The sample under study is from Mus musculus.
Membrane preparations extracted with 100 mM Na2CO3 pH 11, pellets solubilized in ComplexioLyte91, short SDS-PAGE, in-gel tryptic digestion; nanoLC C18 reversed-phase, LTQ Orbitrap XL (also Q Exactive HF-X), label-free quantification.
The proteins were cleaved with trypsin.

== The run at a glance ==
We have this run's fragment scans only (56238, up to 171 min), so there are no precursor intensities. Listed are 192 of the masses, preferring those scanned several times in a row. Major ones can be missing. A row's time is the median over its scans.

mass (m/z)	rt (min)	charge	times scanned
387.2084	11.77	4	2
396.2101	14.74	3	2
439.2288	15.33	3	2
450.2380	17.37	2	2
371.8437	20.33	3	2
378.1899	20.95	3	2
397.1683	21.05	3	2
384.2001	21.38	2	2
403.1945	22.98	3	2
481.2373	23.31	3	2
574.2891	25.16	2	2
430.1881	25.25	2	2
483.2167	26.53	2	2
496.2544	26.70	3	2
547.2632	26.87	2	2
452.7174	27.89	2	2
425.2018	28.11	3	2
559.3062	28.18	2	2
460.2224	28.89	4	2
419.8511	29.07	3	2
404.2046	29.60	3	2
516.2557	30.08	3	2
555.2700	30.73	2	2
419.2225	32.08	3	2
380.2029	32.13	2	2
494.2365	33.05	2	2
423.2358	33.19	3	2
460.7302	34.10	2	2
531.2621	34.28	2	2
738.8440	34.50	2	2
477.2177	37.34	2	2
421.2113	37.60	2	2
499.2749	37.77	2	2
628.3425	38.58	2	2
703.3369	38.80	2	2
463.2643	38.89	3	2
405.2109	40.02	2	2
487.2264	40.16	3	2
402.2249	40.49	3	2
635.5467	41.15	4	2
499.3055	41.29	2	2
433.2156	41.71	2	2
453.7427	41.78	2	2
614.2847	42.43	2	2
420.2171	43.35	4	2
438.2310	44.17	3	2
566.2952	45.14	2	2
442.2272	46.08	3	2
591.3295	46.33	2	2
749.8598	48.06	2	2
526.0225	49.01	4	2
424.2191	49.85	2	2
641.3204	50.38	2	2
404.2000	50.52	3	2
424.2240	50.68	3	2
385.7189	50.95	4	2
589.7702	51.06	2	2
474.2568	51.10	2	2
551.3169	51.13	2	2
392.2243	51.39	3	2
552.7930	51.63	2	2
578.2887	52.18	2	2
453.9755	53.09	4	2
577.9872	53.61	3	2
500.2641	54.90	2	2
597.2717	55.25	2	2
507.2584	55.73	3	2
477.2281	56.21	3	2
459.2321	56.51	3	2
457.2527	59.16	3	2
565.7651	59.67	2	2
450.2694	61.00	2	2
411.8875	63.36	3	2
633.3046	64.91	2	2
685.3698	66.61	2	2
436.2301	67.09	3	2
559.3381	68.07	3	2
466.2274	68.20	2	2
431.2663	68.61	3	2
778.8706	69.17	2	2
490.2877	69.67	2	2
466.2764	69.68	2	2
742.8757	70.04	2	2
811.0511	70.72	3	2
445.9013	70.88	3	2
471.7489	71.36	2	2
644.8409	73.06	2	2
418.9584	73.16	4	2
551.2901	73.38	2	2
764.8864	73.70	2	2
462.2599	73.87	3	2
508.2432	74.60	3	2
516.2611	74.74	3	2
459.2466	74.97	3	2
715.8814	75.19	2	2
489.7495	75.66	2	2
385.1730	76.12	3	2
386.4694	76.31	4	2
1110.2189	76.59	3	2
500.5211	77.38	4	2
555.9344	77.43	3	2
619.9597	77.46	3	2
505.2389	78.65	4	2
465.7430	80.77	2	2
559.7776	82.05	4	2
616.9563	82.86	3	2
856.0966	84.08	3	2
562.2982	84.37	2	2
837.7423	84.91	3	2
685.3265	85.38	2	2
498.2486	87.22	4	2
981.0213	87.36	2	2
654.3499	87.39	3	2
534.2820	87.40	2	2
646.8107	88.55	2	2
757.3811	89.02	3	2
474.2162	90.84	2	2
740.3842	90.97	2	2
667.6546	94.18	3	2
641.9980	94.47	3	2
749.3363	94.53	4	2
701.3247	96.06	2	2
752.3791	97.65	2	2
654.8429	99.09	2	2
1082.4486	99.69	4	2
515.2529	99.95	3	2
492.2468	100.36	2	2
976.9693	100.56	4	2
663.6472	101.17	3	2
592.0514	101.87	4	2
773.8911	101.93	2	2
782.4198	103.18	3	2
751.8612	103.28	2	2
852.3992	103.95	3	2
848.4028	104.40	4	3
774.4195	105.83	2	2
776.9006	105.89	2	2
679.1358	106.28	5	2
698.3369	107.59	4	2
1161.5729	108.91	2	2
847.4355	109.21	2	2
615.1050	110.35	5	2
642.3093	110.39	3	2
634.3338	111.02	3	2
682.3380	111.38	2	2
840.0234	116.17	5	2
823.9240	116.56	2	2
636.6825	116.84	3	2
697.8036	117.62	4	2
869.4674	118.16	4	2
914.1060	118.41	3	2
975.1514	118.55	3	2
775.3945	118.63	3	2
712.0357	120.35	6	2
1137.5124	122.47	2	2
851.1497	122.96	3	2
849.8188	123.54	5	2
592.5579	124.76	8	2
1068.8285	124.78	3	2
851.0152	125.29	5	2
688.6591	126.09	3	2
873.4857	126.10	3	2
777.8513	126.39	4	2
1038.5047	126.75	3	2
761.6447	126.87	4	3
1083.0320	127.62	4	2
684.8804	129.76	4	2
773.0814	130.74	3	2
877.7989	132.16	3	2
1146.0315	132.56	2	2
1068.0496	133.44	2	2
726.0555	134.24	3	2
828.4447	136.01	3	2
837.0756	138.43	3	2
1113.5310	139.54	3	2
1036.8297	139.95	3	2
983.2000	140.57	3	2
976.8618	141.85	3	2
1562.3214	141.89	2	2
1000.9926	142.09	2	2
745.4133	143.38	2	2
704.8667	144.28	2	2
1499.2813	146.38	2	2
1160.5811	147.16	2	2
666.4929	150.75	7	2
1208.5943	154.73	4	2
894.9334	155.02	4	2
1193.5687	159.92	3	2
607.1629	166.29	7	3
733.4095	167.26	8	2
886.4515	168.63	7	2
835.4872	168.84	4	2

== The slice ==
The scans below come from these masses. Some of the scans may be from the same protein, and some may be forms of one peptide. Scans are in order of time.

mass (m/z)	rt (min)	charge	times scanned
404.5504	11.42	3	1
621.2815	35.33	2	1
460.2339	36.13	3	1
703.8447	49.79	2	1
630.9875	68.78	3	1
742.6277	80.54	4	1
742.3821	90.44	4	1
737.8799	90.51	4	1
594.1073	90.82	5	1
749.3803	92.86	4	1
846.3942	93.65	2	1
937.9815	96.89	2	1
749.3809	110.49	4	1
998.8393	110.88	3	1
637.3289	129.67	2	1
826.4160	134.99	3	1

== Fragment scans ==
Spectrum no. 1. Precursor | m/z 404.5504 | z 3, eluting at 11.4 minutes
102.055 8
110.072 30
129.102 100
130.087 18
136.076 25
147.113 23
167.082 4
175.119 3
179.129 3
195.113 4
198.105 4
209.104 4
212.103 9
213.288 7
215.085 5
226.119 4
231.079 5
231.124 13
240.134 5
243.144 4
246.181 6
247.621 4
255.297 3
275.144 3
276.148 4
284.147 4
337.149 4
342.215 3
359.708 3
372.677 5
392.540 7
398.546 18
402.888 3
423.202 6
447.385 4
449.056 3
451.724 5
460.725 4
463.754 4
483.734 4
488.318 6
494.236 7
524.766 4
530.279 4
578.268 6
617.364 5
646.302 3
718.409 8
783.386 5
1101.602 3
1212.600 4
Annotation: 129.102 -> y1-H2O | 110.072 -> imm. H | 147.113 -> y1 | 130.087 -> y1-NH3 | 398.546 -> parent-H2O³⁺ | 212.103 -> b3²⁺ | 718.409 -> y6 | 102.055 -> imm. E | 494.236 -> b4 | 423.202 -> b3 | 246.181 -> y2 | 488.318 -> y4 | 617.364 -> y5 | 483.734 -> b8²⁺ | 247.621 -> b4²⁺ | 463.754 -> y8²⁺ | 359.708 -> y6²⁺ | 342.215 -> int(NKV) | 179.129 -> y3-NH3²⁺
Best match: [Formyl]-EKHATENKVK
Confidence: strong, 85%

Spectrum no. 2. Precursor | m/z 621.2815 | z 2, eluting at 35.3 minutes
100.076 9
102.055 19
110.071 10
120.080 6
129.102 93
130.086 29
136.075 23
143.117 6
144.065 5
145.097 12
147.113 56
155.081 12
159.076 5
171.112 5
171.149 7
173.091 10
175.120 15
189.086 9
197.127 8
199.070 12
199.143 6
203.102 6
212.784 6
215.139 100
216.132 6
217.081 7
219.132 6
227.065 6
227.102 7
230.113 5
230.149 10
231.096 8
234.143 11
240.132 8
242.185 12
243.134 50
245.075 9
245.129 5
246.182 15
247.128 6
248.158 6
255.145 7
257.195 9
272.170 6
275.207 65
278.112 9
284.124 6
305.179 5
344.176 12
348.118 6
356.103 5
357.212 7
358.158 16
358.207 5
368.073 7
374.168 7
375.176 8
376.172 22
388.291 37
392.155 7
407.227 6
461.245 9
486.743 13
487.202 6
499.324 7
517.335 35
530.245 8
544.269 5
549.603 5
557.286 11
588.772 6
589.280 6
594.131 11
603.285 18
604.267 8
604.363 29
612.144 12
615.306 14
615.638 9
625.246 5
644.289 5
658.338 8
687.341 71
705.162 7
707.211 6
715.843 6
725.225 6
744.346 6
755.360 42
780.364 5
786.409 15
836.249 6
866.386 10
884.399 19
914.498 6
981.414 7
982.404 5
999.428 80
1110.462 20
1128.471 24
Annotation: 215.139 -> a2 | 129.102 -> y1-H2O | 999.428 -> y8 | 275.207 -> y2 | 147.113 -> y1 | 243.134 -> b2 | 755.360 -> y6 | 388.291 -> y3 | 517.335 -> y4 | 130.086 -> y1-NH3 | 604.363 -> y5 | 1128.471 -> y9 | 1110.462 -> y9-H2O | 884.399 -> y7 | 102.055 -> imm. E | 358.158 -> b3 | 199.070 -> int(SE-H2O) | 242.185 -> int(LK) | 866.386 -> y7-H2O | 245.075 -> int(ED) | 257.195 -> y2-H2O | 189.086 -> int(SE-CO) | 981.414 -> y8-H2O | 499.324 -> y4-H2O | 368.073 -> int(EC[Trioxidation]S) | 217.081 -> int(SE) | 725.225 -> b6 | 487.202 -> b4 | 707.211 -> b6-H2O | 227.065 -> int(ED-H2O) | 982.404 -> y8-NH3
Best match: LEDEC[Trioxidation]SELKK
Confidence: strong, 90%

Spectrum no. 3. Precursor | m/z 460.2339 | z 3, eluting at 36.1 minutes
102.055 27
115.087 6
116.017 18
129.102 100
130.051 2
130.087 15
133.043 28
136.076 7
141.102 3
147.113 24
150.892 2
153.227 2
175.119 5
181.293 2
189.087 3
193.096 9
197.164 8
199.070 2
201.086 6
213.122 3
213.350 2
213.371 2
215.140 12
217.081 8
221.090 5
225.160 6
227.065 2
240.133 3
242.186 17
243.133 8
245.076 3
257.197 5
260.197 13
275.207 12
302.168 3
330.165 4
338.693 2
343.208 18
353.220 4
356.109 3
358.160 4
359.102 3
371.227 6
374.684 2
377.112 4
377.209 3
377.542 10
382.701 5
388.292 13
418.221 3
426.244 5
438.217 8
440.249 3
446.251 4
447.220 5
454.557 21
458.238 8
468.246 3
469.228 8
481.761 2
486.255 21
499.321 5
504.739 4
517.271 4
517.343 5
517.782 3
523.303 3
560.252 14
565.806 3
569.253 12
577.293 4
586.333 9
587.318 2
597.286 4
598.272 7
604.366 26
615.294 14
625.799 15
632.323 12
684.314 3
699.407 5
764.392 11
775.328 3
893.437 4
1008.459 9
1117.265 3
Relative to scan 2, the neutral mass is about 137.13 Da heavier. Recurring here: scan 2's y1, y2, y3 and y5.
Annotation: 129.102 -> y1-H2O | 133.043 -> imm. C(cam) | 102.055 -> imm. E | 604.366 -> y5 | 147.113 -> y1 | 454.557 -> parent-NH3³⁺ | 486.255 -> b4 | 242.186 -> b2 | 130.087 -> y1-NH3 | 625.799 -> y10²⁺ | 560.252 -> y9-H2O²⁺ | 615.294 -> b5 | 388.292 -> y3 | 215.140 -> int(LE-CO) | 275.207 -> y2 | 569.253 -> y9²⁺ | 764.392 -> y6 | 1008.459 -> y8 | 217.081 -> int(SE) | 243.133 -> int(LE) | 438.217 -> y7-H2O²⁺ | 469.228 -> b4-NH3 | 598.272 -> b5-NH3 | 225.160 -> b2-NH3 | 371.227 -> b3 | 382.701 -> y6²⁺ | 257.197 -> y2-H2O | 499.321 -> y4-H2O | 447.220 -> y7²⁺ | 353.220 -> b3-H2O | 597.286 -> b5-H2O | 377.112 -> int(EC[Carbamidomethyl]S) | 504.739 -> y8²⁺ | 893.437 -> y7 | 358.160 -> int(LED) | 330.165 -> int(SEL) | 189.087 -> int(SE-CO) | 468.246 -> b4-H2O | 245.076 -> int(ED) | 775.328 -> b6 | 359.102 -> int(EC[Carbamidomethyl]S-H2O) | 227.065 -> int(ED-H2O) | 199.070 -> int(SE-H2O)
Best match: KLEDEC[Carbamidomethyl]SELKK
Confidence: very strong, 99%

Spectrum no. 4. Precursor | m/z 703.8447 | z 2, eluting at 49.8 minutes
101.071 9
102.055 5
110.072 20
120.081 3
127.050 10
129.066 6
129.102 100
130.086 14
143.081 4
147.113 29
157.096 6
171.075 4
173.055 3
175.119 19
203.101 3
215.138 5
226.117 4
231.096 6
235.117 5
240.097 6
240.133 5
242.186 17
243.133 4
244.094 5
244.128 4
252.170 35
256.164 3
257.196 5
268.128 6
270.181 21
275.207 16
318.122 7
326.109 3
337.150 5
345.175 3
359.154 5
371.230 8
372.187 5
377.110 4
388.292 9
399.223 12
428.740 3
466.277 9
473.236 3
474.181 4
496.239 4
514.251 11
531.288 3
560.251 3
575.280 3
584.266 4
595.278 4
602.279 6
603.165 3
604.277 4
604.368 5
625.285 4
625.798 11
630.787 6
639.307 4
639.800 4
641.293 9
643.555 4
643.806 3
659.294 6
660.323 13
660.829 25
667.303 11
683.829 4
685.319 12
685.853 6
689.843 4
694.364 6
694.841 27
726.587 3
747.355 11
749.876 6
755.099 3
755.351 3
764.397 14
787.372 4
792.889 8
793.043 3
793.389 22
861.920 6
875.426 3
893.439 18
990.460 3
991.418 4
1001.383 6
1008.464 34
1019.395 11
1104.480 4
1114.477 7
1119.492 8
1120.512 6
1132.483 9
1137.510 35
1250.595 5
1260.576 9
Against scan 3, this peptide measures about 27.99 Da heavier. The peaks in common include scan 3's y1, y2, y3, y5, y6, y7, y8 and y10²⁺. Moved by the same mass: scan 3's b2 to 270.181, b3 to 399.223, b4 to 514.251.
Annotation: 129.102 -> a1 | 252.170 -> b2-H2O | 1137.510 -> y9 | 1008.464 -> y8 | 147.113 -> y1 | 694.841 -> parent-H2O²⁺ | 270.181 -> b2 | 893.439 -> y7 | 242.186 -> a2 | 275.207 -> y2 | 764.397 -> y6 | 130.086 -> y1-NH3 | 399.223 -> b3 | 1019.395 -> b8 | 514.251 -> b4 | 625.798 -> y10²⁺ | 388.292 -> y3 | 1132.483 -> b9 | 1260.576 -> b10 | 1119.492 -> y9-H2O | 371.230 -> a3 | 1114.477 -> b9-H2O | 630.787 -> b10²⁺ | 157.096 -> b1 | 1001.383 -> b8-H2O | 257.196 -> y2-H2O | 1250.595 -> y10 | 604.368 -> y5 | 215.138 -> int(LE-CO) | 102.055 -> imm. E | 496.239 -> b4-H2O | 377.110 -> int(EC[Carbamidomethyl]S) | 243.133 -> int(LE) | 625.285 -> b5-H2O | 1104.480 -> a9 | 990.460 -> y8-H2O | 875.426 -> y7-H2O | 560.251 -> y9-H2O²⁺
Best match: [Formyl]-KLEDEC[Carbamidomethyl]SELKK
Confidence: strong, 85%

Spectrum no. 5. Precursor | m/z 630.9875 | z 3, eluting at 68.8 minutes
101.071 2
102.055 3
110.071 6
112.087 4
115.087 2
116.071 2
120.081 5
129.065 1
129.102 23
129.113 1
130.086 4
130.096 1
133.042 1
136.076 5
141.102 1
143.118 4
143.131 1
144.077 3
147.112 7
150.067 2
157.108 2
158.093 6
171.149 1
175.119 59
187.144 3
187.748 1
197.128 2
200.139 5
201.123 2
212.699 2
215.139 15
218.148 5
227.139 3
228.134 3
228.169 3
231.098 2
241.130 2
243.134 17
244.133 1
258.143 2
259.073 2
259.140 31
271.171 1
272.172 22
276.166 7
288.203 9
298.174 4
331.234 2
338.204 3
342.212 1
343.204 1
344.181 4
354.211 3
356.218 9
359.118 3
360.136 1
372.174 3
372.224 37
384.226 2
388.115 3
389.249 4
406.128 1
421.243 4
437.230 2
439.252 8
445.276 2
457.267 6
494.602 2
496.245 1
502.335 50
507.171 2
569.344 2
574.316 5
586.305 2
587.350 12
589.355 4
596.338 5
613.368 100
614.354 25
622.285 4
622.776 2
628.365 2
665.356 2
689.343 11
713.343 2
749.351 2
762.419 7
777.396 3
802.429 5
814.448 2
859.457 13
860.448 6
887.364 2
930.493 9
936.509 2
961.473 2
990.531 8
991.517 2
Annotation: 129.102 -> y1-H2O | 859.457 -> y8 | 689.343 -> y6 | 930.493 -> y9 | 147.112 -> y1 | 802.429 -> y7 | 218.148 -> y2 | 574.316 -> y5 | 200.139 -> y2-H2O | 130.086 -> y1-NH3 | 102.055 -> imm. E | 228.169 -> b2 | 201.123 -> y2-NH3 | 961.473 -> b8 | 445.276 -> y4 | 331.234 -> y3 | 343.204 -> b6²⁺ | 342.212 -> b3
Best match: VKNLTEEM[Oxidation]AGLDENIAK
Confidence: strong, 90%

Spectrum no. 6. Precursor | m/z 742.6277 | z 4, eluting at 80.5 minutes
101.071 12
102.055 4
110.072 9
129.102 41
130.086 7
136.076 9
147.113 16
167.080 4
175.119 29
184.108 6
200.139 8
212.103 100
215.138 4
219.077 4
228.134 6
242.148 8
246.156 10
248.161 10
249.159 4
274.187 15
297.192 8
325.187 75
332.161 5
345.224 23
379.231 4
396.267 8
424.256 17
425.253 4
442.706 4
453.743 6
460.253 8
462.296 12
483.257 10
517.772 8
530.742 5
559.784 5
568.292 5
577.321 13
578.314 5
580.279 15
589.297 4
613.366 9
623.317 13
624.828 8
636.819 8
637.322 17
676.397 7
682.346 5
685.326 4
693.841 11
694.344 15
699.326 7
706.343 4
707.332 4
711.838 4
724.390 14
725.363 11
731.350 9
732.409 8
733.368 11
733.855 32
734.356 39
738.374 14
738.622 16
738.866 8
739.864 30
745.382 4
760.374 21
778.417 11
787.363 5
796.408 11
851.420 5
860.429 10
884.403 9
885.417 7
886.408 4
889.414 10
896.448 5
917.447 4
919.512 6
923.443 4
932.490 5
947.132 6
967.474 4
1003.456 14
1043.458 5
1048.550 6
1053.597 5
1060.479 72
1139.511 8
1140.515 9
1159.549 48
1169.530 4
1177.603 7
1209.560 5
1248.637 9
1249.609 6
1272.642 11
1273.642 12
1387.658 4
Annotation: 129.102 -> y1-H2O | 739.864 -> b13²⁺ | 424.256 -> b4-NH3 | 738.622 -> parent-NH3⁴⁺ isotope | 147.113 -> y1 | 738.374 -> parent-NH3⁴⁺ | 577.321 -> y5 | 462.296 -> y4 | 101.071 -> imm. Q | 796.408 -> b14²⁺ | 778.417 -> b7 | 248.161 -> y2 | 860.429 -> b15²⁺ | 731.350 -> b13-NH3²⁺ | 1248.637 -> y11 | 110.072 -> imm. H | 460.253 -> y8²⁺ | 517.772 -> b9²⁺ | 624.828 -> b11²⁺ | 200.139 -> b2 | 676.397 -> y6 | 130.086 -> y1-NH3 | 1177.603 -> y10 | 947.132 -> y25³⁺ | 919.512 -> y8 | 1048.550 -> y9 | 453.743 -> b8²⁺ | 682.346 -> b12²⁺ | 559.784 -> b10-NH3²⁺ | 851.420 -> b15-H2O²⁺ | 568.292 -> b10²⁺ | 745.382 -> y13²⁺ | 967.474 -> y17²⁺ | 923.443 -> y24³⁺ | 102.055 -> imm. E | 589.297 -> y10²⁺
Best match: KALQEAHQQTLDDLQAEEDKVN[Deamidated]TLTK
Confidence: very strong, 98%

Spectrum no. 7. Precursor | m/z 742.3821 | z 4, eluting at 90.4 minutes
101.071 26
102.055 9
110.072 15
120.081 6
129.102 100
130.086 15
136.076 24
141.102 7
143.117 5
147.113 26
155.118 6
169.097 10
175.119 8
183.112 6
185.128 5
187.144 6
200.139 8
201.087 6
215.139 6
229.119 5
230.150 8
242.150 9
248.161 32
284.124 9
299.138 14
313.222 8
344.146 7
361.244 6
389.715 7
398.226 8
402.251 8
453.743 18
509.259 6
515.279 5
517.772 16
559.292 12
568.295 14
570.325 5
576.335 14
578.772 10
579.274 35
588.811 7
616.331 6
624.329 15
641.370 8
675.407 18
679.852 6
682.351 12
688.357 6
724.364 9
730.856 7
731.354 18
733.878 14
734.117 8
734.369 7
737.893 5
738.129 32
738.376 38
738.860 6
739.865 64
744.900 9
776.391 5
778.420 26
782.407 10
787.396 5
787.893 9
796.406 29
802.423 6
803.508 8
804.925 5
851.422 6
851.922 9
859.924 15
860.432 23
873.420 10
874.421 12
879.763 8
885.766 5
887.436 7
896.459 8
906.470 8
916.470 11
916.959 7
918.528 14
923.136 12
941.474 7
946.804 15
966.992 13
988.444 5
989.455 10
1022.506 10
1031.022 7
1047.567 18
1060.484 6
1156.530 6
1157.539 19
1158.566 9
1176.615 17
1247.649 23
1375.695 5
Against scan 6, the neutral mass is about 0.98 Da lighter. Recurring here: that scan's b9²⁺, b10²⁺, b12²⁺, b13²⁺, b14²⁺, b15²⁺, y1 and y2. Moved by the same mass: scan 6's y5 to 576.335, y6 to 675.407, y8 to 918.528, y9 to 1047.567, y10 to 1176.615.
Annotation: 129.102 -> y1-H2O | 739.865 -> b13²⁺ | 738.376 -> parent-NH3⁴⁺ isotope | 248.161 -> y2 | 738.129 -> parent-NH3⁴⁺ | 796.406 -> b14²⁺ | 147.113 -> y1 | 778.420 -> b7 | 101.071 -> imm. Q | 1247.649 -> y11 | 860.432 -> b15²⁺ | 675.407 -> y6 | 1047.567 -> y9 | 731.354 -> b13-NH3²⁺ | 453.743 -> b8²⁺ | 1176.615 -> y10 | 517.772 -> b9²⁺ | 110.072 -> imm. H | 859.924 -> y15²⁺ | 130.086 -> y1-NH3 | 624.329 -> y11²⁺ | 946.804 -> y25³⁺ | 918.528 -> y8 | 576.335 -> y5 | 568.295 -> b10²⁺ | 966.992 -> y17²⁺ | 559.292 -> b10-H2O²⁺ | 923.136 -> y24³⁺ | 682.351 -> b12²⁺ | 916.470 -> y16²⁺ | 1022.506 -> y18-NH3²⁺ | 744.900 -> y13²⁺ | 102.055 -> imm. E | 787.893 -> b14-NH3²⁺ | 851.922 -> b15-NH3²⁺ | 242.150 -> int(LQ) | 803.508 -> y7 | 230.150 -> y2-H2O | 200.139 -> b2 | 402.251 -> y7²⁺ | 906.470 -> b8 | 313.222 -> b3 | 641.370 -> b6 | 344.146 -> int(LDD) | 588.811 -> y10²⁺ | 1031.022 -> y18²⁺ | 389.715 -> b7²⁺ | 730.856 -> b13-H2O²⁺ | 887.436 -> b16-NH3²⁺ | 679.852 -> y12-NH3²⁺ | 201.087 -> int(EA) | 183.112 -> b2-NH3 | 509.259 -> b9-NH3²⁺ | 851.422 -> b15-H2O²⁺ | 215.139 -> int(TL) | 688.357 -> y12²⁺ | 616.331 -> b11-NH3²⁺ | 361.244 -> y3 | 187.144 -> int(TL-CO) | 229.119 -> int(LD) | 1375.695 -> y12 | 185.128 -> int(AL) | 787.396 -> b14-H2O²⁺ | 570.325 -> b5 | 515.279 -> y9-H2O²⁺
Best match: KALQEAHQQTLDDLQAEEDKVNTLTK
Confidence: very strong, 99%

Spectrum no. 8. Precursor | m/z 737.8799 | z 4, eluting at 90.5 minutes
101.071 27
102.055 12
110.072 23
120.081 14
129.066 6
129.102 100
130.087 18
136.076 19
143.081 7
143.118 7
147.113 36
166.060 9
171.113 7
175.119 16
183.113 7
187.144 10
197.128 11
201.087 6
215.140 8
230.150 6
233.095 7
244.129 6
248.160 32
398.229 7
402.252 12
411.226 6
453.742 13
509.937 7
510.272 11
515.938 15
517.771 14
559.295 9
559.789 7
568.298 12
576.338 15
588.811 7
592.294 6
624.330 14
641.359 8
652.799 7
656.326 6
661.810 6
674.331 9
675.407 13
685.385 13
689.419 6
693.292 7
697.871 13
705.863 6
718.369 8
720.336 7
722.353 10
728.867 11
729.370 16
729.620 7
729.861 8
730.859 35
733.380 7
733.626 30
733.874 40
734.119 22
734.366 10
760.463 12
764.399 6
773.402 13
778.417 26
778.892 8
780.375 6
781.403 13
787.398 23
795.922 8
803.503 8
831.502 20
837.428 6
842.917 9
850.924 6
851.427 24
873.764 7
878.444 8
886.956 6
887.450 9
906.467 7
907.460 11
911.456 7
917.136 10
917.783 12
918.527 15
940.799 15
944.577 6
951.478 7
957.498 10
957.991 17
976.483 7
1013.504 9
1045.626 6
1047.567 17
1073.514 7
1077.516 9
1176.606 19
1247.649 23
Annotation: 129.102 -> y1-H2O | 733.874 -> parent-NH3⁴⁺ isotope | 147.113 -> y1 | 730.859 -> b13²⁺ | 248.160 -> y2 | 733.626 -> parent-NH3⁴⁺ | 101.071 -> imm. Q | 778.417 -> b7 | 851.427 -> b15²⁺ | 787.398 -> b14²⁺ | 1247.649 -> y11 | 110.072 -> imm. H | 734.119 -> parent-NH3⁴⁺ 2nd isotope | 1176.606 -> y10 | 130.087 -> y1-NH3 | 1047.567 -> y9 | 957.991 -> y17²⁺ | 918.527 -> y8 | 940.799 -> y25³⁺ | 576.338 -> y5 | 517.771 -> b9²⁺ | 624.330 -> y11²⁺ | 675.407 -> y6 | 453.742 -> b8²⁺ | 568.298 -> b10²⁺ | 102.055 -> imm. E | 402.252 -> y7²⁺ | 197.128 -> int(TL-H2O) | 907.460 -> y16²⁺ | 917.136 -> y24³⁺ | 722.353 -> b13-NH3²⁺ | 734.366 -> parent-NH3⁴⁺ 3rd isotope | 187.144 -> int(TL-CO) | 887.450 -> b16²⁺ isotope | 559.295 -> b10-H2O²⁺ | 842.917 -> b15-NH3²⁺ | 1077.516 -> y19-NH3²⁺ | 1013.504 -> y18-NH3²⁺ | 878.444 -> b16-NH3²⁺ | 803.503 -> y7 | 215.140 -> int(TL) | 778.892 -> b14-NH3²⁺ | 641.359 -> b6 | 588.811 -> y10²⁺ | 733.380 -> parent-H2O⁴⁺ | 951.478 -> b17²⁺ | 1073.514 -> b19²⁺ | 906.467 -> b8 | 183.113 -> b2-NH3 | 559.789 -> b10-NH3²⁺ | 886.956 -> b16²⁺ | 230.150 -> y2-H2O | 850.924 -> y15²⁺ | 244.129 -> int(DK) | 201.087 -> int(EA)
Best match: KALQEAHQQTLDD[Dehydrated]LQAEEDKVNTLTK
Confidence: weak, 45%
Not ruled out: KALQEAHQQTLD[Dehydrated]DLQAEEDKVNTLTK [weak, 45%]

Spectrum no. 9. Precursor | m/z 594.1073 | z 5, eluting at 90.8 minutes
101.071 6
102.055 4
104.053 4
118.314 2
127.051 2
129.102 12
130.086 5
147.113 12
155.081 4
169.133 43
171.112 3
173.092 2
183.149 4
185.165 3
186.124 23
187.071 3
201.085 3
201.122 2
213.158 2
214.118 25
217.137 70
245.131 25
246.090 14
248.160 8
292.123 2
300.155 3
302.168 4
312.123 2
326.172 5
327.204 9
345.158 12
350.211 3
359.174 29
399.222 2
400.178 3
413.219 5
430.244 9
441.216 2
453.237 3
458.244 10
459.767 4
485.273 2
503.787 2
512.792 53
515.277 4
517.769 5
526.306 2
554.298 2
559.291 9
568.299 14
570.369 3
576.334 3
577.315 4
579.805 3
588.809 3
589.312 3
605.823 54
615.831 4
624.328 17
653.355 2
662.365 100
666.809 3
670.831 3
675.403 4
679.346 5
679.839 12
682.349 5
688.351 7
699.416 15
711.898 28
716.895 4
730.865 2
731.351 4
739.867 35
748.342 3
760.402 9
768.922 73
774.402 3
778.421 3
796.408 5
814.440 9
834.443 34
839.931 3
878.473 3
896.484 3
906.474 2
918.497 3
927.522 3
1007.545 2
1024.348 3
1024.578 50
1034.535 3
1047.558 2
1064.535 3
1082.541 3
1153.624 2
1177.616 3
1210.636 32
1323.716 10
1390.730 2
The same neutral mass as scan 7, at another charge and at about the same time. Shared peaks include scan 7's y1, y2, y5, y6, y9, y10²⁺, y11²⁺ and y12²⁺.
Annotation: 739.867 -> b13²⁺ | 624.328 -> y11²⁺ | 568.299 -> b10²⁺ | 129.102 -> y1-H2O | 147.113 -> y1 | 679.839 -> y12-NH3²⁺ | 559.291 -> b10-H2O²⁺ | 760.402 -> b7-H2O | 248.160 -> y2 | 688.351 -> y12²⁺ | 101.071 -> imm. Q | 130.086 -> y1-NH3 | 679.346 -> y12-H2O²⁺ | 796.408 -> b14²⁺ | 682.349 -> b12²⁺ | 517.769 -> b9²⁺ | 731.351 -> b13-NH3²⁺ | 515.277 -> y9-H2O²⁺ | 459.767 -> y8²⁺ | 675.403 -> y6 | 615.831 -> b11-H2O²⁺ | 102.055 -> imm. E | 589.312 -> y10²⁺ isotope | 588.809 -> y10²⁺ | 576.334 -> y5 | 579.805 -> y10-H2O²⁺ | 1034.535 -> b9 | 778.421 -> b7 | 906.474 -> b8 | 1047.558 -> y9 | 730.865 -> b13-H2O²⁺
Best match: KALQEAHQQTLDDLQAEEDKVNTLTK
Confidence: very strong, 99%
Another precursor seems to contribute: IMNVIGEPIDERGPIK (3+, m/z 594.33): 245.131 -> b2 | 359.174 -> b3 | 458.244 -> b4 | 570.369 -> y5 | 699.416 -> y6 | 814.440 -> y7 | 927.522 -> y8 | 1024.578 -> y9 | 1153.624 -> y10 | 1210.636 -> y11 | 1323.716 -> y12

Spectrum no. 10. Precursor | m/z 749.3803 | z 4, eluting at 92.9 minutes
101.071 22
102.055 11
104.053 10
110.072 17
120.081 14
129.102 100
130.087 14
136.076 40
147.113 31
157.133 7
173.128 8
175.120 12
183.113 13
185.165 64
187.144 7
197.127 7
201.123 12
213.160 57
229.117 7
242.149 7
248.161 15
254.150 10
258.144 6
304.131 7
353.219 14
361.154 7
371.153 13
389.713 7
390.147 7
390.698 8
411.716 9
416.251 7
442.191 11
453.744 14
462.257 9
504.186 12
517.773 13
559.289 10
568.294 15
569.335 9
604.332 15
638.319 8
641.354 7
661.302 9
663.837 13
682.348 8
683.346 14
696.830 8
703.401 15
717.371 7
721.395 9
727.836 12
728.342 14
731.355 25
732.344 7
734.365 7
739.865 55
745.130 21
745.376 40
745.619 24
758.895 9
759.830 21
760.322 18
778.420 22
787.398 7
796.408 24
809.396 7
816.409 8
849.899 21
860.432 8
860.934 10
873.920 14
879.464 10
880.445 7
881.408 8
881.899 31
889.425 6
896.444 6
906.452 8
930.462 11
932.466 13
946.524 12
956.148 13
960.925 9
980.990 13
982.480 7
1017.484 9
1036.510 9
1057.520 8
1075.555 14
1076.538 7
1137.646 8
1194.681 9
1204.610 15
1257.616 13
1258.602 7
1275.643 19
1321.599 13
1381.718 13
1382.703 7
Compared with scan 9, this peptide measures about 27.99 Da heavier. The peaks in common include that scan's b7, b9²⁺, b10²⁺, b12²⁺, b13²⁺, b14²⁺, y1 and y2. Moved by the same mass, divided by the ion's charge: scan 9's y5 to 604.332, y6 to 703.401, y9 to 1075.555, y11²⁺ to 638.319.
Annotation: 129.102 -> y1-H2O | 739.865 -> b13²⁺ | 745.376 -> parent-NH3⁴⁺ isotope | 147.113 -> y1 | 731.355 -> b13-NH3²⁺ | 796.408 -> b14²⁺ | 778.420 -> b7 | 101.071 -> imm. Q | 745.130 -> parent-NH3⁴⁺ | 1275.643 -> y11 | 110.072 -> imm. H | 703.401 -> y6 | 568.294 -> b10²⁺ | 604.332 -> y5 | 248.161 -> y2 | 1204.610 -> y10 | 873.920 -> y15²⁺ | 130.087 -> y1-NH3 | 453.744 -> b8²⁺ | 1075.555 -> y9 | 517.773 -> b9²⁺ | 183.113 -> b2-NH3 | 1257.616 -> y11-H2O | 932.466 -> y24³⁺ | 956.148 -> y25³⁺ | 980.990 -> y17²⁺ | 946.524 -> y8 | 930.462 -> y16²⁺ | 102.055 -> imm. E | 559.289 -> b10-H2O²⁺ | 860.934 -> b15²⁺ isotope | 1036.510 -> y18-NH3²⁺ | 758.895 -> y13²⁺ | 816.409 -> y14²⁺ | 860.432 -> b15²⁺ | 682.348 -> b12²⁺ | 638.319 -> y11²⁺ | 1258.602 -> y11-NH3 | 389.713 -> b7²⁺ | 641.354 -> b6 | 787.398 -> b14-H2O²⁺ | 416.251 -> y7²⁺
Best match: KALQEAHQQTLDDLQAEEDKVNT[Formyl]LTK
Confidence: moderate, 75%
Not ruled out: KALQEAHQQTLDDLQAEEDKVNTLT[Formyl]K [very weak, 10%]

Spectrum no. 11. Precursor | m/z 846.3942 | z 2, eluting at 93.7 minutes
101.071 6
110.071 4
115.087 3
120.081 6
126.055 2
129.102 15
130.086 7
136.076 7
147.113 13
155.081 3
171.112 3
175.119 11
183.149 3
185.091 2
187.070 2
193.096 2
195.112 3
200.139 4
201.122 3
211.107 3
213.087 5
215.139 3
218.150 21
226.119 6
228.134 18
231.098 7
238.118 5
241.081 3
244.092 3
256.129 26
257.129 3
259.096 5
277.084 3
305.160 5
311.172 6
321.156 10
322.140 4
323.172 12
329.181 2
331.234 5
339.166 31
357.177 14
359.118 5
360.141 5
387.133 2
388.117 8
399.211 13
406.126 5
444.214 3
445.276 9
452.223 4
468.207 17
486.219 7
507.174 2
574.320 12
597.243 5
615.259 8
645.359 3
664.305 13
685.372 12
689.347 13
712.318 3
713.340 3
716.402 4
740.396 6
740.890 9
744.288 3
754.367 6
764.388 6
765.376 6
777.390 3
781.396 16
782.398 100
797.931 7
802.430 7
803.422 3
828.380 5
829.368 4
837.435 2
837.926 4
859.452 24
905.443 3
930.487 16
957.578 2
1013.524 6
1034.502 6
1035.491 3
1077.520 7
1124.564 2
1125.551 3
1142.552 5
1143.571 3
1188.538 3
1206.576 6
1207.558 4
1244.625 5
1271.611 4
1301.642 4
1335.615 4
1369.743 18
Compared with scan 5, the neutral mass is about 199.17 Da lighter. Shared peaks include that scan's y2, y3, y4, y5, y6, y7, y8 and y9.
Annotation: 339.166 -> b3-H2O | 256.129 -> b2 | 859.452 -> y8 | 218.150 -> y2 | 228.134 -> a2 | 468.207 -> b4-H2O | 930.487 -> y9 | 129.102 -> y1-H2O | 357.177 -> b3 | 689.347 -> y6 | 147.113 -> y1 | 574.320 -> y5 | 445.276 -> y4 | 615.259 -> b5 | 388.117 -> int(EEM[Oxidation]-H2O) | 1077.520 -> y10 | 802.430 -> y7 | 486.219 -> b4 | 130.086 -> y1-NH3 | 1206.576 -> y11 | 1013.524 -> y10-CH4SO | 360.141 -> int(TEE) | 359.118 -> int(DEN) | 238.118 -> b2-H2O | 331.234 -> y3 | 406.126 -> int(EEM[Oxidation]) | 200.139 -> y2-H2O | 1271.611 -> y12-CH4SO | 1335.615 -> y12 | 744.288 -> b6-H2O | 201.122 -> y2-NH3 | 329.181 -> a3 | 507.174 -> int(TEEM[Oxidation])
Best match: [Formyl]-NLTEEM[Oxidation]AGLDENIAK
Confidence: moderate, 80%
Not ruled out: NLT[Formyl]EEM[Oxidation]AGLDENIAK [very weak, 5%]

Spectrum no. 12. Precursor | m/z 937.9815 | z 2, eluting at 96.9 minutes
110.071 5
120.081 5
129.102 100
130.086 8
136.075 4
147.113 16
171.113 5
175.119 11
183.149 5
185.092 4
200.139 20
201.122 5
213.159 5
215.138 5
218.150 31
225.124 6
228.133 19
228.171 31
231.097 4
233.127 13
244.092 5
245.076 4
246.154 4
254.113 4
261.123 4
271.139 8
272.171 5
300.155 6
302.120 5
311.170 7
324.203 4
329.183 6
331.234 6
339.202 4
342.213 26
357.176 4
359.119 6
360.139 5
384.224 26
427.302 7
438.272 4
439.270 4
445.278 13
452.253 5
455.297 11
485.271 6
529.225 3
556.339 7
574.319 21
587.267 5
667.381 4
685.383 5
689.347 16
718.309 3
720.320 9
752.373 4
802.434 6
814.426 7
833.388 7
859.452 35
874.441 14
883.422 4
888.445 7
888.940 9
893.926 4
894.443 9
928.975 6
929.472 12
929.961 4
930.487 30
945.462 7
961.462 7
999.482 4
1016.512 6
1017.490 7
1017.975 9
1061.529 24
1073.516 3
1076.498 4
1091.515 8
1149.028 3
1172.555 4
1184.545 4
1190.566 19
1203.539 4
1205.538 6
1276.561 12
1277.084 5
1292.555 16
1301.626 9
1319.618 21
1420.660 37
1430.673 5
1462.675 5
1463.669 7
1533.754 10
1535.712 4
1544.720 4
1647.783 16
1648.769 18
Relative to scan 5, this peptide measures about 15.99 Da lighter. Shared peaks include that scan's y2, y3, y4, y5, y6, y7, y8 and y9. Moved by the same mass: scan 5's b8 to 945.462.
Annotation: 129.102 -> y1-H2O | 1420.660 -> y13 | 859.452 -> y8 | 218.150 -> y2 | 228.171 -> b2 | 930.487 -> y9 | 342.213 -> b3 | 1061.529 -> y10 | 1319.618 -> y12 | 574.319 -> y5 | 200.139 -> y2-H2O | 1190.566 -> y11 | 228.133 -> int(NL) | 689.347 -> y6 | 147.113 -> y1 | 1647.783 -> y15 | 445.278 -> y4 | 929.472 -> parent-NH3²⁺ | 455.297 -> b4 | 1533.754 -> y14 | 888.940 -> y16²⁺ isotope | 1301.626 -> b12 | 130.086 -> y1-NH3 | 311.170 -> int(NLT-H2O) | 427.302 -> a4 | 945.462 -> b8 | 888.445 -> y16²⁺ | 814.426 -> b7 | 556.339 -> b5 | 1016.512 -> b9 | 928.975 -> parent-H2O²⁺ | 331.234 -> y3 | 802.434 -> y7 | 329.183 -> int(NLT) | 359.119 -> int(DEN) | 215.138 -> int(LT) | 171.113 -> int(GL) | 244.092 -> int(EN) | 587.267 -> y11-NH3²⁺ | 685.383 -> b6 | 201.122 -> y2-NH3 | 1430.673 -> b13 | 360.139 -> int(TEE) | 1544.720 -> b14 | 667.381 -> b6-H2O | 999.482 -> b9-NH3 | 1172.555 -> y11-H2O | 438.272 -> b4-NH3 | 357.176 -> int(ENI) | 231.097 -> int(TE) | 245.076 -> int(DE) | 324.203 -> b3-H2O | 1073.516 -> b10
Best match: VKNLTEEMAGLDENIAK
Confidence: very strong, 99%

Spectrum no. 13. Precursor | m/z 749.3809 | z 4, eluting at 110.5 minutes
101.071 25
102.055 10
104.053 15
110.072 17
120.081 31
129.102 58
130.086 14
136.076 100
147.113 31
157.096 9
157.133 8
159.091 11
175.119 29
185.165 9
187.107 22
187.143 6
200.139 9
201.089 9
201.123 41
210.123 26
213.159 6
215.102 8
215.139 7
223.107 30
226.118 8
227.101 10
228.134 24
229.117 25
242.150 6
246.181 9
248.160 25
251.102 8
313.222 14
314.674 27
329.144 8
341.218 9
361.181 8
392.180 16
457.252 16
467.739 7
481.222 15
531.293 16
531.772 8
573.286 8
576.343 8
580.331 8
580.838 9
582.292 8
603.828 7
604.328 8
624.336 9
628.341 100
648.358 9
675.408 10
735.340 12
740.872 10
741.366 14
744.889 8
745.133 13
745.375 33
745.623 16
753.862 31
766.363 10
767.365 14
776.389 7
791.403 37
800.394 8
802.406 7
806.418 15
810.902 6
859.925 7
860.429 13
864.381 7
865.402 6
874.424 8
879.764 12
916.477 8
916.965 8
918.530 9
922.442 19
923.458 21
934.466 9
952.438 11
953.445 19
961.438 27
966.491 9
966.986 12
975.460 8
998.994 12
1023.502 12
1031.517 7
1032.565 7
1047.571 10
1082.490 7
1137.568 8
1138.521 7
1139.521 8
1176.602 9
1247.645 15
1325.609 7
Against scan 9, the neutral mass is about 27.99 Da heavier. The peaks in common include that scan's y1, y2, y5, y6, y9 and y11²⁺. Moved by the same mass, divided by the ion's charge: that scan's b7 to 806.418, b8 to 934.466, b9²⁺ to 531.772, b10²⁺ to 582.292, b13²⁺ to 753.862.
Annotation: 129.102 -> a1 | 147.113 -> y1 | 753.862 -> b13²⁺ | 210.123 -> b2-H2O | 101.071 -> imm. Q | 248.160 -> y2 | 228.134 -> b2 | 110.072 -> imm. H | 1247.645 -> y11 | 806.418 -> b7 | 130.086 -> y1-NH3 | 313.222 -> a3 | 860.429 -> y15²⁺ isotope | 745.133 -> parent-NH3⁴⁺ | 966.986 -> y17²⁺ | 675.408 -> y6 | 1047.571 -> y9 | 102.055 -> imm. E | 200.139 -> a2 | 1176.602 -> y10 | 341.218 -> b3 | 934.466 -> b8 | 624.336 -> y11²⁺ | 918.530 -> y8 | 157.096 -> b1 | 531.772 -> b9²⁺ | 874.424 -> b15²⁺ | 576.343 -> y5 | 329.144 -> int(QEA) | 744.889 -> y13²⁺ | 916.477 -> y16²⁺ | 582.292 -> b10²⁺ | 573.286 -> b10-H2O²⁺ | 859.925 -> y15²⁺ | 802.406 -> y14²⁺ | 467.739 -> b8²⁺
Best match: [Formyl]-KALQEAHQQTLDDLQAEEDKVNTLTK
Confidence: moderate, 80%
Not ruled out: K[Formyl]ALQEAHQQTLDDLQAEEDKVNTLTK [very weak, 5%]

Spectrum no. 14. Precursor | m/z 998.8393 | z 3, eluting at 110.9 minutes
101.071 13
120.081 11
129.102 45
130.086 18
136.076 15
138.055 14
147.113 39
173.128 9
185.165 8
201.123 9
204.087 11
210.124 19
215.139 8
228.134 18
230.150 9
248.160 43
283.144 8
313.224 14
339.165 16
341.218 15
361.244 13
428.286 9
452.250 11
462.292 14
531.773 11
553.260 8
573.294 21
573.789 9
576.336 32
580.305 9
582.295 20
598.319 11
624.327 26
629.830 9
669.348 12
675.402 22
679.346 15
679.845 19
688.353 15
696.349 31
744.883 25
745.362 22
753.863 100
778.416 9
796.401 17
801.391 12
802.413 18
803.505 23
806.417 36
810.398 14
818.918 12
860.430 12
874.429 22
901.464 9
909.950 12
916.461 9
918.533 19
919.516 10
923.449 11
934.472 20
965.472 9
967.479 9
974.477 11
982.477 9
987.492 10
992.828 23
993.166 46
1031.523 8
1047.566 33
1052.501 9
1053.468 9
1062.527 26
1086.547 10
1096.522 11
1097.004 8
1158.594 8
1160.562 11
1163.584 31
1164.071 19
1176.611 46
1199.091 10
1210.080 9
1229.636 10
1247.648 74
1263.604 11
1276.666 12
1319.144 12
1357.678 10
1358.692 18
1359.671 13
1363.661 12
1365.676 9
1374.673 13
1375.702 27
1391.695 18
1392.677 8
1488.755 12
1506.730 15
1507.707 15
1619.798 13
Compared with scan 9, the neutral mass is about 28.00 Da heavier. Recurring here: that scan's y1, y2, y5, y6, y9, y11²⁺ and y12²⁺. Shifted by that mass, divided by the ion's charge: that scan's b7 to 806.417, b8 to 934.472, b9 to 1062.527, b9²⁺ to 531.773, b10²⁺ to 582.295.
Annotation: 753.863 -> b13²⁺ | 1247.648 -> y11 | 1176.611 -> y10 | 993.166 -> parent-NH3³⁺ | 129.102 -> a1 | 248.160 -> y2 | 147.113 -> y1 | 806.417 -> b7 | 1047.566 -> y9 | 576.336 -> y5 | 1163.584 -> b10 | 696.349 -> b12²⁺ | 1375.702 -> y12 | 1062.527 -> b9 | 624.327 -> y11²⁺ | 992.828 -> parent-H2O³⁺ | 803.505 -> y7 | 874.429 -> b15²⁺ | 675.402 -> y6 | 573.294 -> b10-H2O²⁺ | 582.295 -> b10²⁺ | 934.472 -> b8 | 918.533 -> y8 | 679.845 -> y12-NH3²⁺ | 210.124 -> b2-H2O | 802.413 -> y14²⁺ | 130.086 -> y1-NH3 | 1358.692 -> y12-NH3 | 228.134 -> b2 | 1391.695 -> b12 | 688.353 -> y12²⁺ | 341.218 -> b3 | 679.346 -> y12-H2O²⁺ | 1506.730 -> b13 | 313.224 -> a3 | 810.398 -> b14²⁺ | 462.292 -> y4 | 1619.798 -> b14 | 1374.673 -> b12-NH3 | 361.244 -> y3 | 101.071 -> imm. Q | 909.950 -> b16²⁺ | 1319.144 -> y23-NH3²⁺ | 669.348 -> b6 | 801.391 -> b14-H2O²⁺ | 1276.666 -> b11 | 1096.522 -> b19²⁺ | 974.477 -> b17²⁺ | 531.773 -> b9²⁺ | 1160.562 -> b20²⁺ | 1263.604 -> y22²⁺ | 452.250 -> b4-NH3 | 598.319 -> b5 | 1086.547 -> y19-NH3²⁺ | 1199.091 -> y21²⁺ | 1357.678 -> y12-H2O | 1229.636 -> y11-H2O | 580.305 -> b5-H2O | 1210.080 -> b21²⁺ | 230.150 -> y2-H2O | 778.416 -> a7 | 965.472 -> b17-H2O²⁺ | 629.830 -> b11-H2O²⁺ | 573.789 -> b10-NH3²⁺ | 916.461 -> y16²⁺ | 1365.676 -> b24-NH3²⁺ | 215.139 -> int(TL) | 1158.594 -> y10-H2O
Best match: [Formyl]-KALQEAHQQTLDDLQAEEDKVNTLTK
Confidence: strong, 90%

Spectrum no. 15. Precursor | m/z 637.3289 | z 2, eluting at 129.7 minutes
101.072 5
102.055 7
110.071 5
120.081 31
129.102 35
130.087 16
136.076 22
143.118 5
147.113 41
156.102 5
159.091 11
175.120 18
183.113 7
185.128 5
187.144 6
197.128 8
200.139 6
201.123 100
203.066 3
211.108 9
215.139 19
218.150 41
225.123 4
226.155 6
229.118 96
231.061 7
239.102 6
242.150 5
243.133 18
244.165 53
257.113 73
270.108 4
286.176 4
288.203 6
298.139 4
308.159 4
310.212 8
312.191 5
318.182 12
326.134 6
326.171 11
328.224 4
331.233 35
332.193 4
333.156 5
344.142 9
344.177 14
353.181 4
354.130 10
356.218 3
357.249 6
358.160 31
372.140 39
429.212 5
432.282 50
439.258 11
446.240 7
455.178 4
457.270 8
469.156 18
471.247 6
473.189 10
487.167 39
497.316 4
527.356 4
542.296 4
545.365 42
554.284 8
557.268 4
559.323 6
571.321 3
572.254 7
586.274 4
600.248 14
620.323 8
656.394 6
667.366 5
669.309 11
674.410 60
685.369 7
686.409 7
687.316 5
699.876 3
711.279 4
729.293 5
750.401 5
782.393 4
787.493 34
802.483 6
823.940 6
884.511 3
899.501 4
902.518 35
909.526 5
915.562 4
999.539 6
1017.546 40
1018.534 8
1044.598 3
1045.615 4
Annotation: 201.123 -> y2-NH3 | 229.118 -> a2 | 257.113 -> b2 | 674.410 -> y6 | 432.282 -> y4 | 545.365 -> y5 | 147.113 -> y1 | 218.150 -> y2 | 1017.546 -> y9 | 372.140 -> b3 | 487.167 -> b4 | 129.102 -> y1-H2O | 331.233 -> y3 | 902.518 -> y8 | 787.493 -> y7 | 358.160 -> int(DLE) | 215.139 -> int(LT) | 469.156 -> b4-H2O | 243.133 -> int(LE) | 130.087 -> y1-NH3 | 600.248 -> b5 | 354.130 -> b3-H2O | 473.189 -> int(DDLE) | 344.142 -> a3 | 310.212 -> int(LTL-H2O) | 197.128 -> int(LT-H2O) | 572.254 -> a5 | 102.055 -> imm. E | 231.061 -> int(DD) | 999.539 -> y9-H2O | 471.247 -> int(DLEL) | 656.394 -> y6-H2O | 200.139 -> y2-H2O | 239.102 -> b2-H2O | 187.144 -> int(LT-CO) | 185.128 -> int(LA) | 729.293 -> b6 | 527.356 -> y5-H2O | 286.176 -> int(TLA) | 225.123 -> int(LE-H2O) | 328.224 -> int(LTL) | 711.279 -> b6-H2O | 203.066 -> int(DD-CO) | 884.511 -> y8-H2O | 356.218 -> int(LEL)
Best match: [Formyl]-DIDDLELTLAK
Confidence: strong, 85%

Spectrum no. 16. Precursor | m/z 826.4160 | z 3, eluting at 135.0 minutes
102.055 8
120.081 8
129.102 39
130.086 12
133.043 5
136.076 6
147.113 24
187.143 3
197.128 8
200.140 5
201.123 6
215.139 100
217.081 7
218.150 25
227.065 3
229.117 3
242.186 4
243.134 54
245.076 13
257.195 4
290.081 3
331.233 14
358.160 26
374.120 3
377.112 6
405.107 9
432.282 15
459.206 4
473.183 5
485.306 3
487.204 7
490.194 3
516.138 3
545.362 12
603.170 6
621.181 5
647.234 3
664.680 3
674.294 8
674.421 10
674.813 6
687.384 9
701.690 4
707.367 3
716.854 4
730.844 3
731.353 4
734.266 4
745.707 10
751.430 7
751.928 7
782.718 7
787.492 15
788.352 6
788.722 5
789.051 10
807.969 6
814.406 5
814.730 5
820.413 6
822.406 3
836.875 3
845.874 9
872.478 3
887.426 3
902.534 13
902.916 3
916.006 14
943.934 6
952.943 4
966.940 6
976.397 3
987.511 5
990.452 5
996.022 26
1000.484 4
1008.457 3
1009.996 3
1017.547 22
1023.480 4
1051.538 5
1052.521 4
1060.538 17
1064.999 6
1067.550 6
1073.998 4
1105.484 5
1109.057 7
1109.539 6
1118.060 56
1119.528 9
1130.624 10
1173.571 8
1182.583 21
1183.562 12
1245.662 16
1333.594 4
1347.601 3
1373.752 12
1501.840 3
Compared with scan 15, this peptide measures about 1203.58 Da heavier. The peaks in common include that scan's y2, y3, y4, y5, y6, y7, y8 and y9.
Annotation: 215.139 -> a2 | 1118.060 -> y19²⁺ | 243.134 -> b2 | 129.102 -> y1-H2O | 996.022 -> y17²⁺ | 358.160 -> b3 | 218.150 -> y2 | 147.113 -> y1 | 1017.547 -> y9 | 1182.583 -> y20²⁺ | 1060.538 -> y18²⁺ | 1245.662 -> y11 | 432.282 -> y4 | 787.492 -> y7 | 916.006 -> y16²⁺ | 331.233 -> y3 | 902.534 -> y8 | 245.076 -> int(ED) | 130.086 -> y1-NH3 | 1373.752 -> y12 | 545.362 -> y5 | 1130.624 -> y10 | 789.051 -> y20³⁺ isotope | 745.707 -> y19³⁺ | 674.421 -> y6 | 845.874 -> b14²⁺ | 687.384 -> y12²⁺ | 405.107 -> int(DEC[Carbamidomethyl]) | 1173.571 -> y20-H2O²⁺ | 102.055 -> imm. E | 751.928 -> y13²⁺ isotope | 751.430 -> y13²⁺ | 217.081 -> int(SE) | 1109.057 -> y19-H2O²⁺ | 487.204 -> b4 | 1109.539 -> y19-NH3²⁺ | 788.352 -> b13²⁺ | 807.969 -> y14²⁺ | 1064.999 -> b18-H2O²⁺ | 966.940 -> b16²⁺ | 377.112 -> int(EC[Carbamidomethyl]S) | 820.413 -> parent-H2O³⁺ | 201.123 -> y2-NH3 | 133.043 -> imm. C(cam) | 788.722 -> y20³⁺ | 987.511 -> y17-NH3²⁺ | 200.140 -> y2-H2O | 1051.538 -> y18-H2O²⁺ | 734.266 -> b6 | 242.186 -> int(LK) | 1023.480 -> b17²⁺ | 459.206 -> a4 | 257.195 -> int(KK) | 1073.998 -> b18²⁺ | 374.120 -> int(EDE) | 1501.840 -> y13 | 229.117 -> int(DI) | 490.194 -> int(C[Carbamidomethyl]SEL) | 872.478 -> y15²⁺ | 647.234 -> b5 | 290.081 -> int(EC[Carbamidomethyl]) | 227.065 -> int(ED-H2O) | 707.367 -> y18³⁺ | 730.844 -> b12²⁺ | 485.306 -> int(LKKD) | 976.397 -> b8 | 1347.601 -> b11 | 836.875 -> b14-H2O²⁺
Best match: LEDEC[Carbamidomethyl]SELKKDIDDLELTLAK
Confidence: very strong, 99%

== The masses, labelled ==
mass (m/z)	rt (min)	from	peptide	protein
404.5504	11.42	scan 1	[Formyl]-EKHATENKVK	Myh4 (or a close relative)
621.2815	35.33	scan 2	LEDEC[Trioxidation]SELKK	Myh4 (or a close relative)
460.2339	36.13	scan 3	KLEDEC[Carbamidomethyl]SELKK	Myh4 (or a close relative)
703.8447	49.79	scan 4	[Formyl]-KLEDEC[Carbamidomethyl]SELKK	Myh4 (or a close relative)
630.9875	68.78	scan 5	VKNLTEEM[Oxidation]AGLDENIAK	Myh4 (or a close relative)
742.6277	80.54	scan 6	KALQEAHQQTLDDLQAEEDKVN[Deamidated]TLTK	Myh4 (or a close relative)
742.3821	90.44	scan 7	KALQEAHQQTLDDLQAEEDKVNTLTK	Myh4 (or a close relative)
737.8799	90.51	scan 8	KALQEAHQQTLDD[Dehydrated]LQAEEDKVNTLTK (site uncertain)	Myh4 (or a close relative)
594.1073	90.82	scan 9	KALQEAHQQTLDDLQAEEDKVNTLTK	Myh4 (or a close relative)
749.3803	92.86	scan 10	KALQEAHQQTLDDLQAEEDKVNT[Formyl]LTK (site uncertain)	Myh4 (or a close relative)
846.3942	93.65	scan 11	[Formyl]-NLTEEM[Oxidation]AGLDENIAK (site uncertain)	Myh4 (or a close relative)
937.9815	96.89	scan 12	VKNLTEEMAGLDENIAK	Myh4 (or a close relative)
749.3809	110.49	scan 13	[Formyl]-KALQEAHQQTLDDLQAEEDKVNTLTK (site uncertain)	Myh4 (or a close relative)
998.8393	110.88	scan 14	[Formyl]-KALQEAHQQTLDDLQAEEDKVNTLTK	Myh4 (or a close relative)
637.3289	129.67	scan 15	[Formyl]-DIDDLELTLAK	Myh4 (or a close relative)
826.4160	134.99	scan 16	LEDEC[Carbamidomethyl]SELKKDIDDLELTLAK	Myh4 (or a close relative)

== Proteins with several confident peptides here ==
- Scans 1, 2, 3, 4, 5, 6, 7, 8, 9, 10, 11, 12, 13, 14, 15 and 16: 8 peptides of Myosin-4 (Myh4, Q5SX39). These scans cover residues 946-967, 971-995 and 1001-1026 of its 1939 residues. Each could also come from a close relative.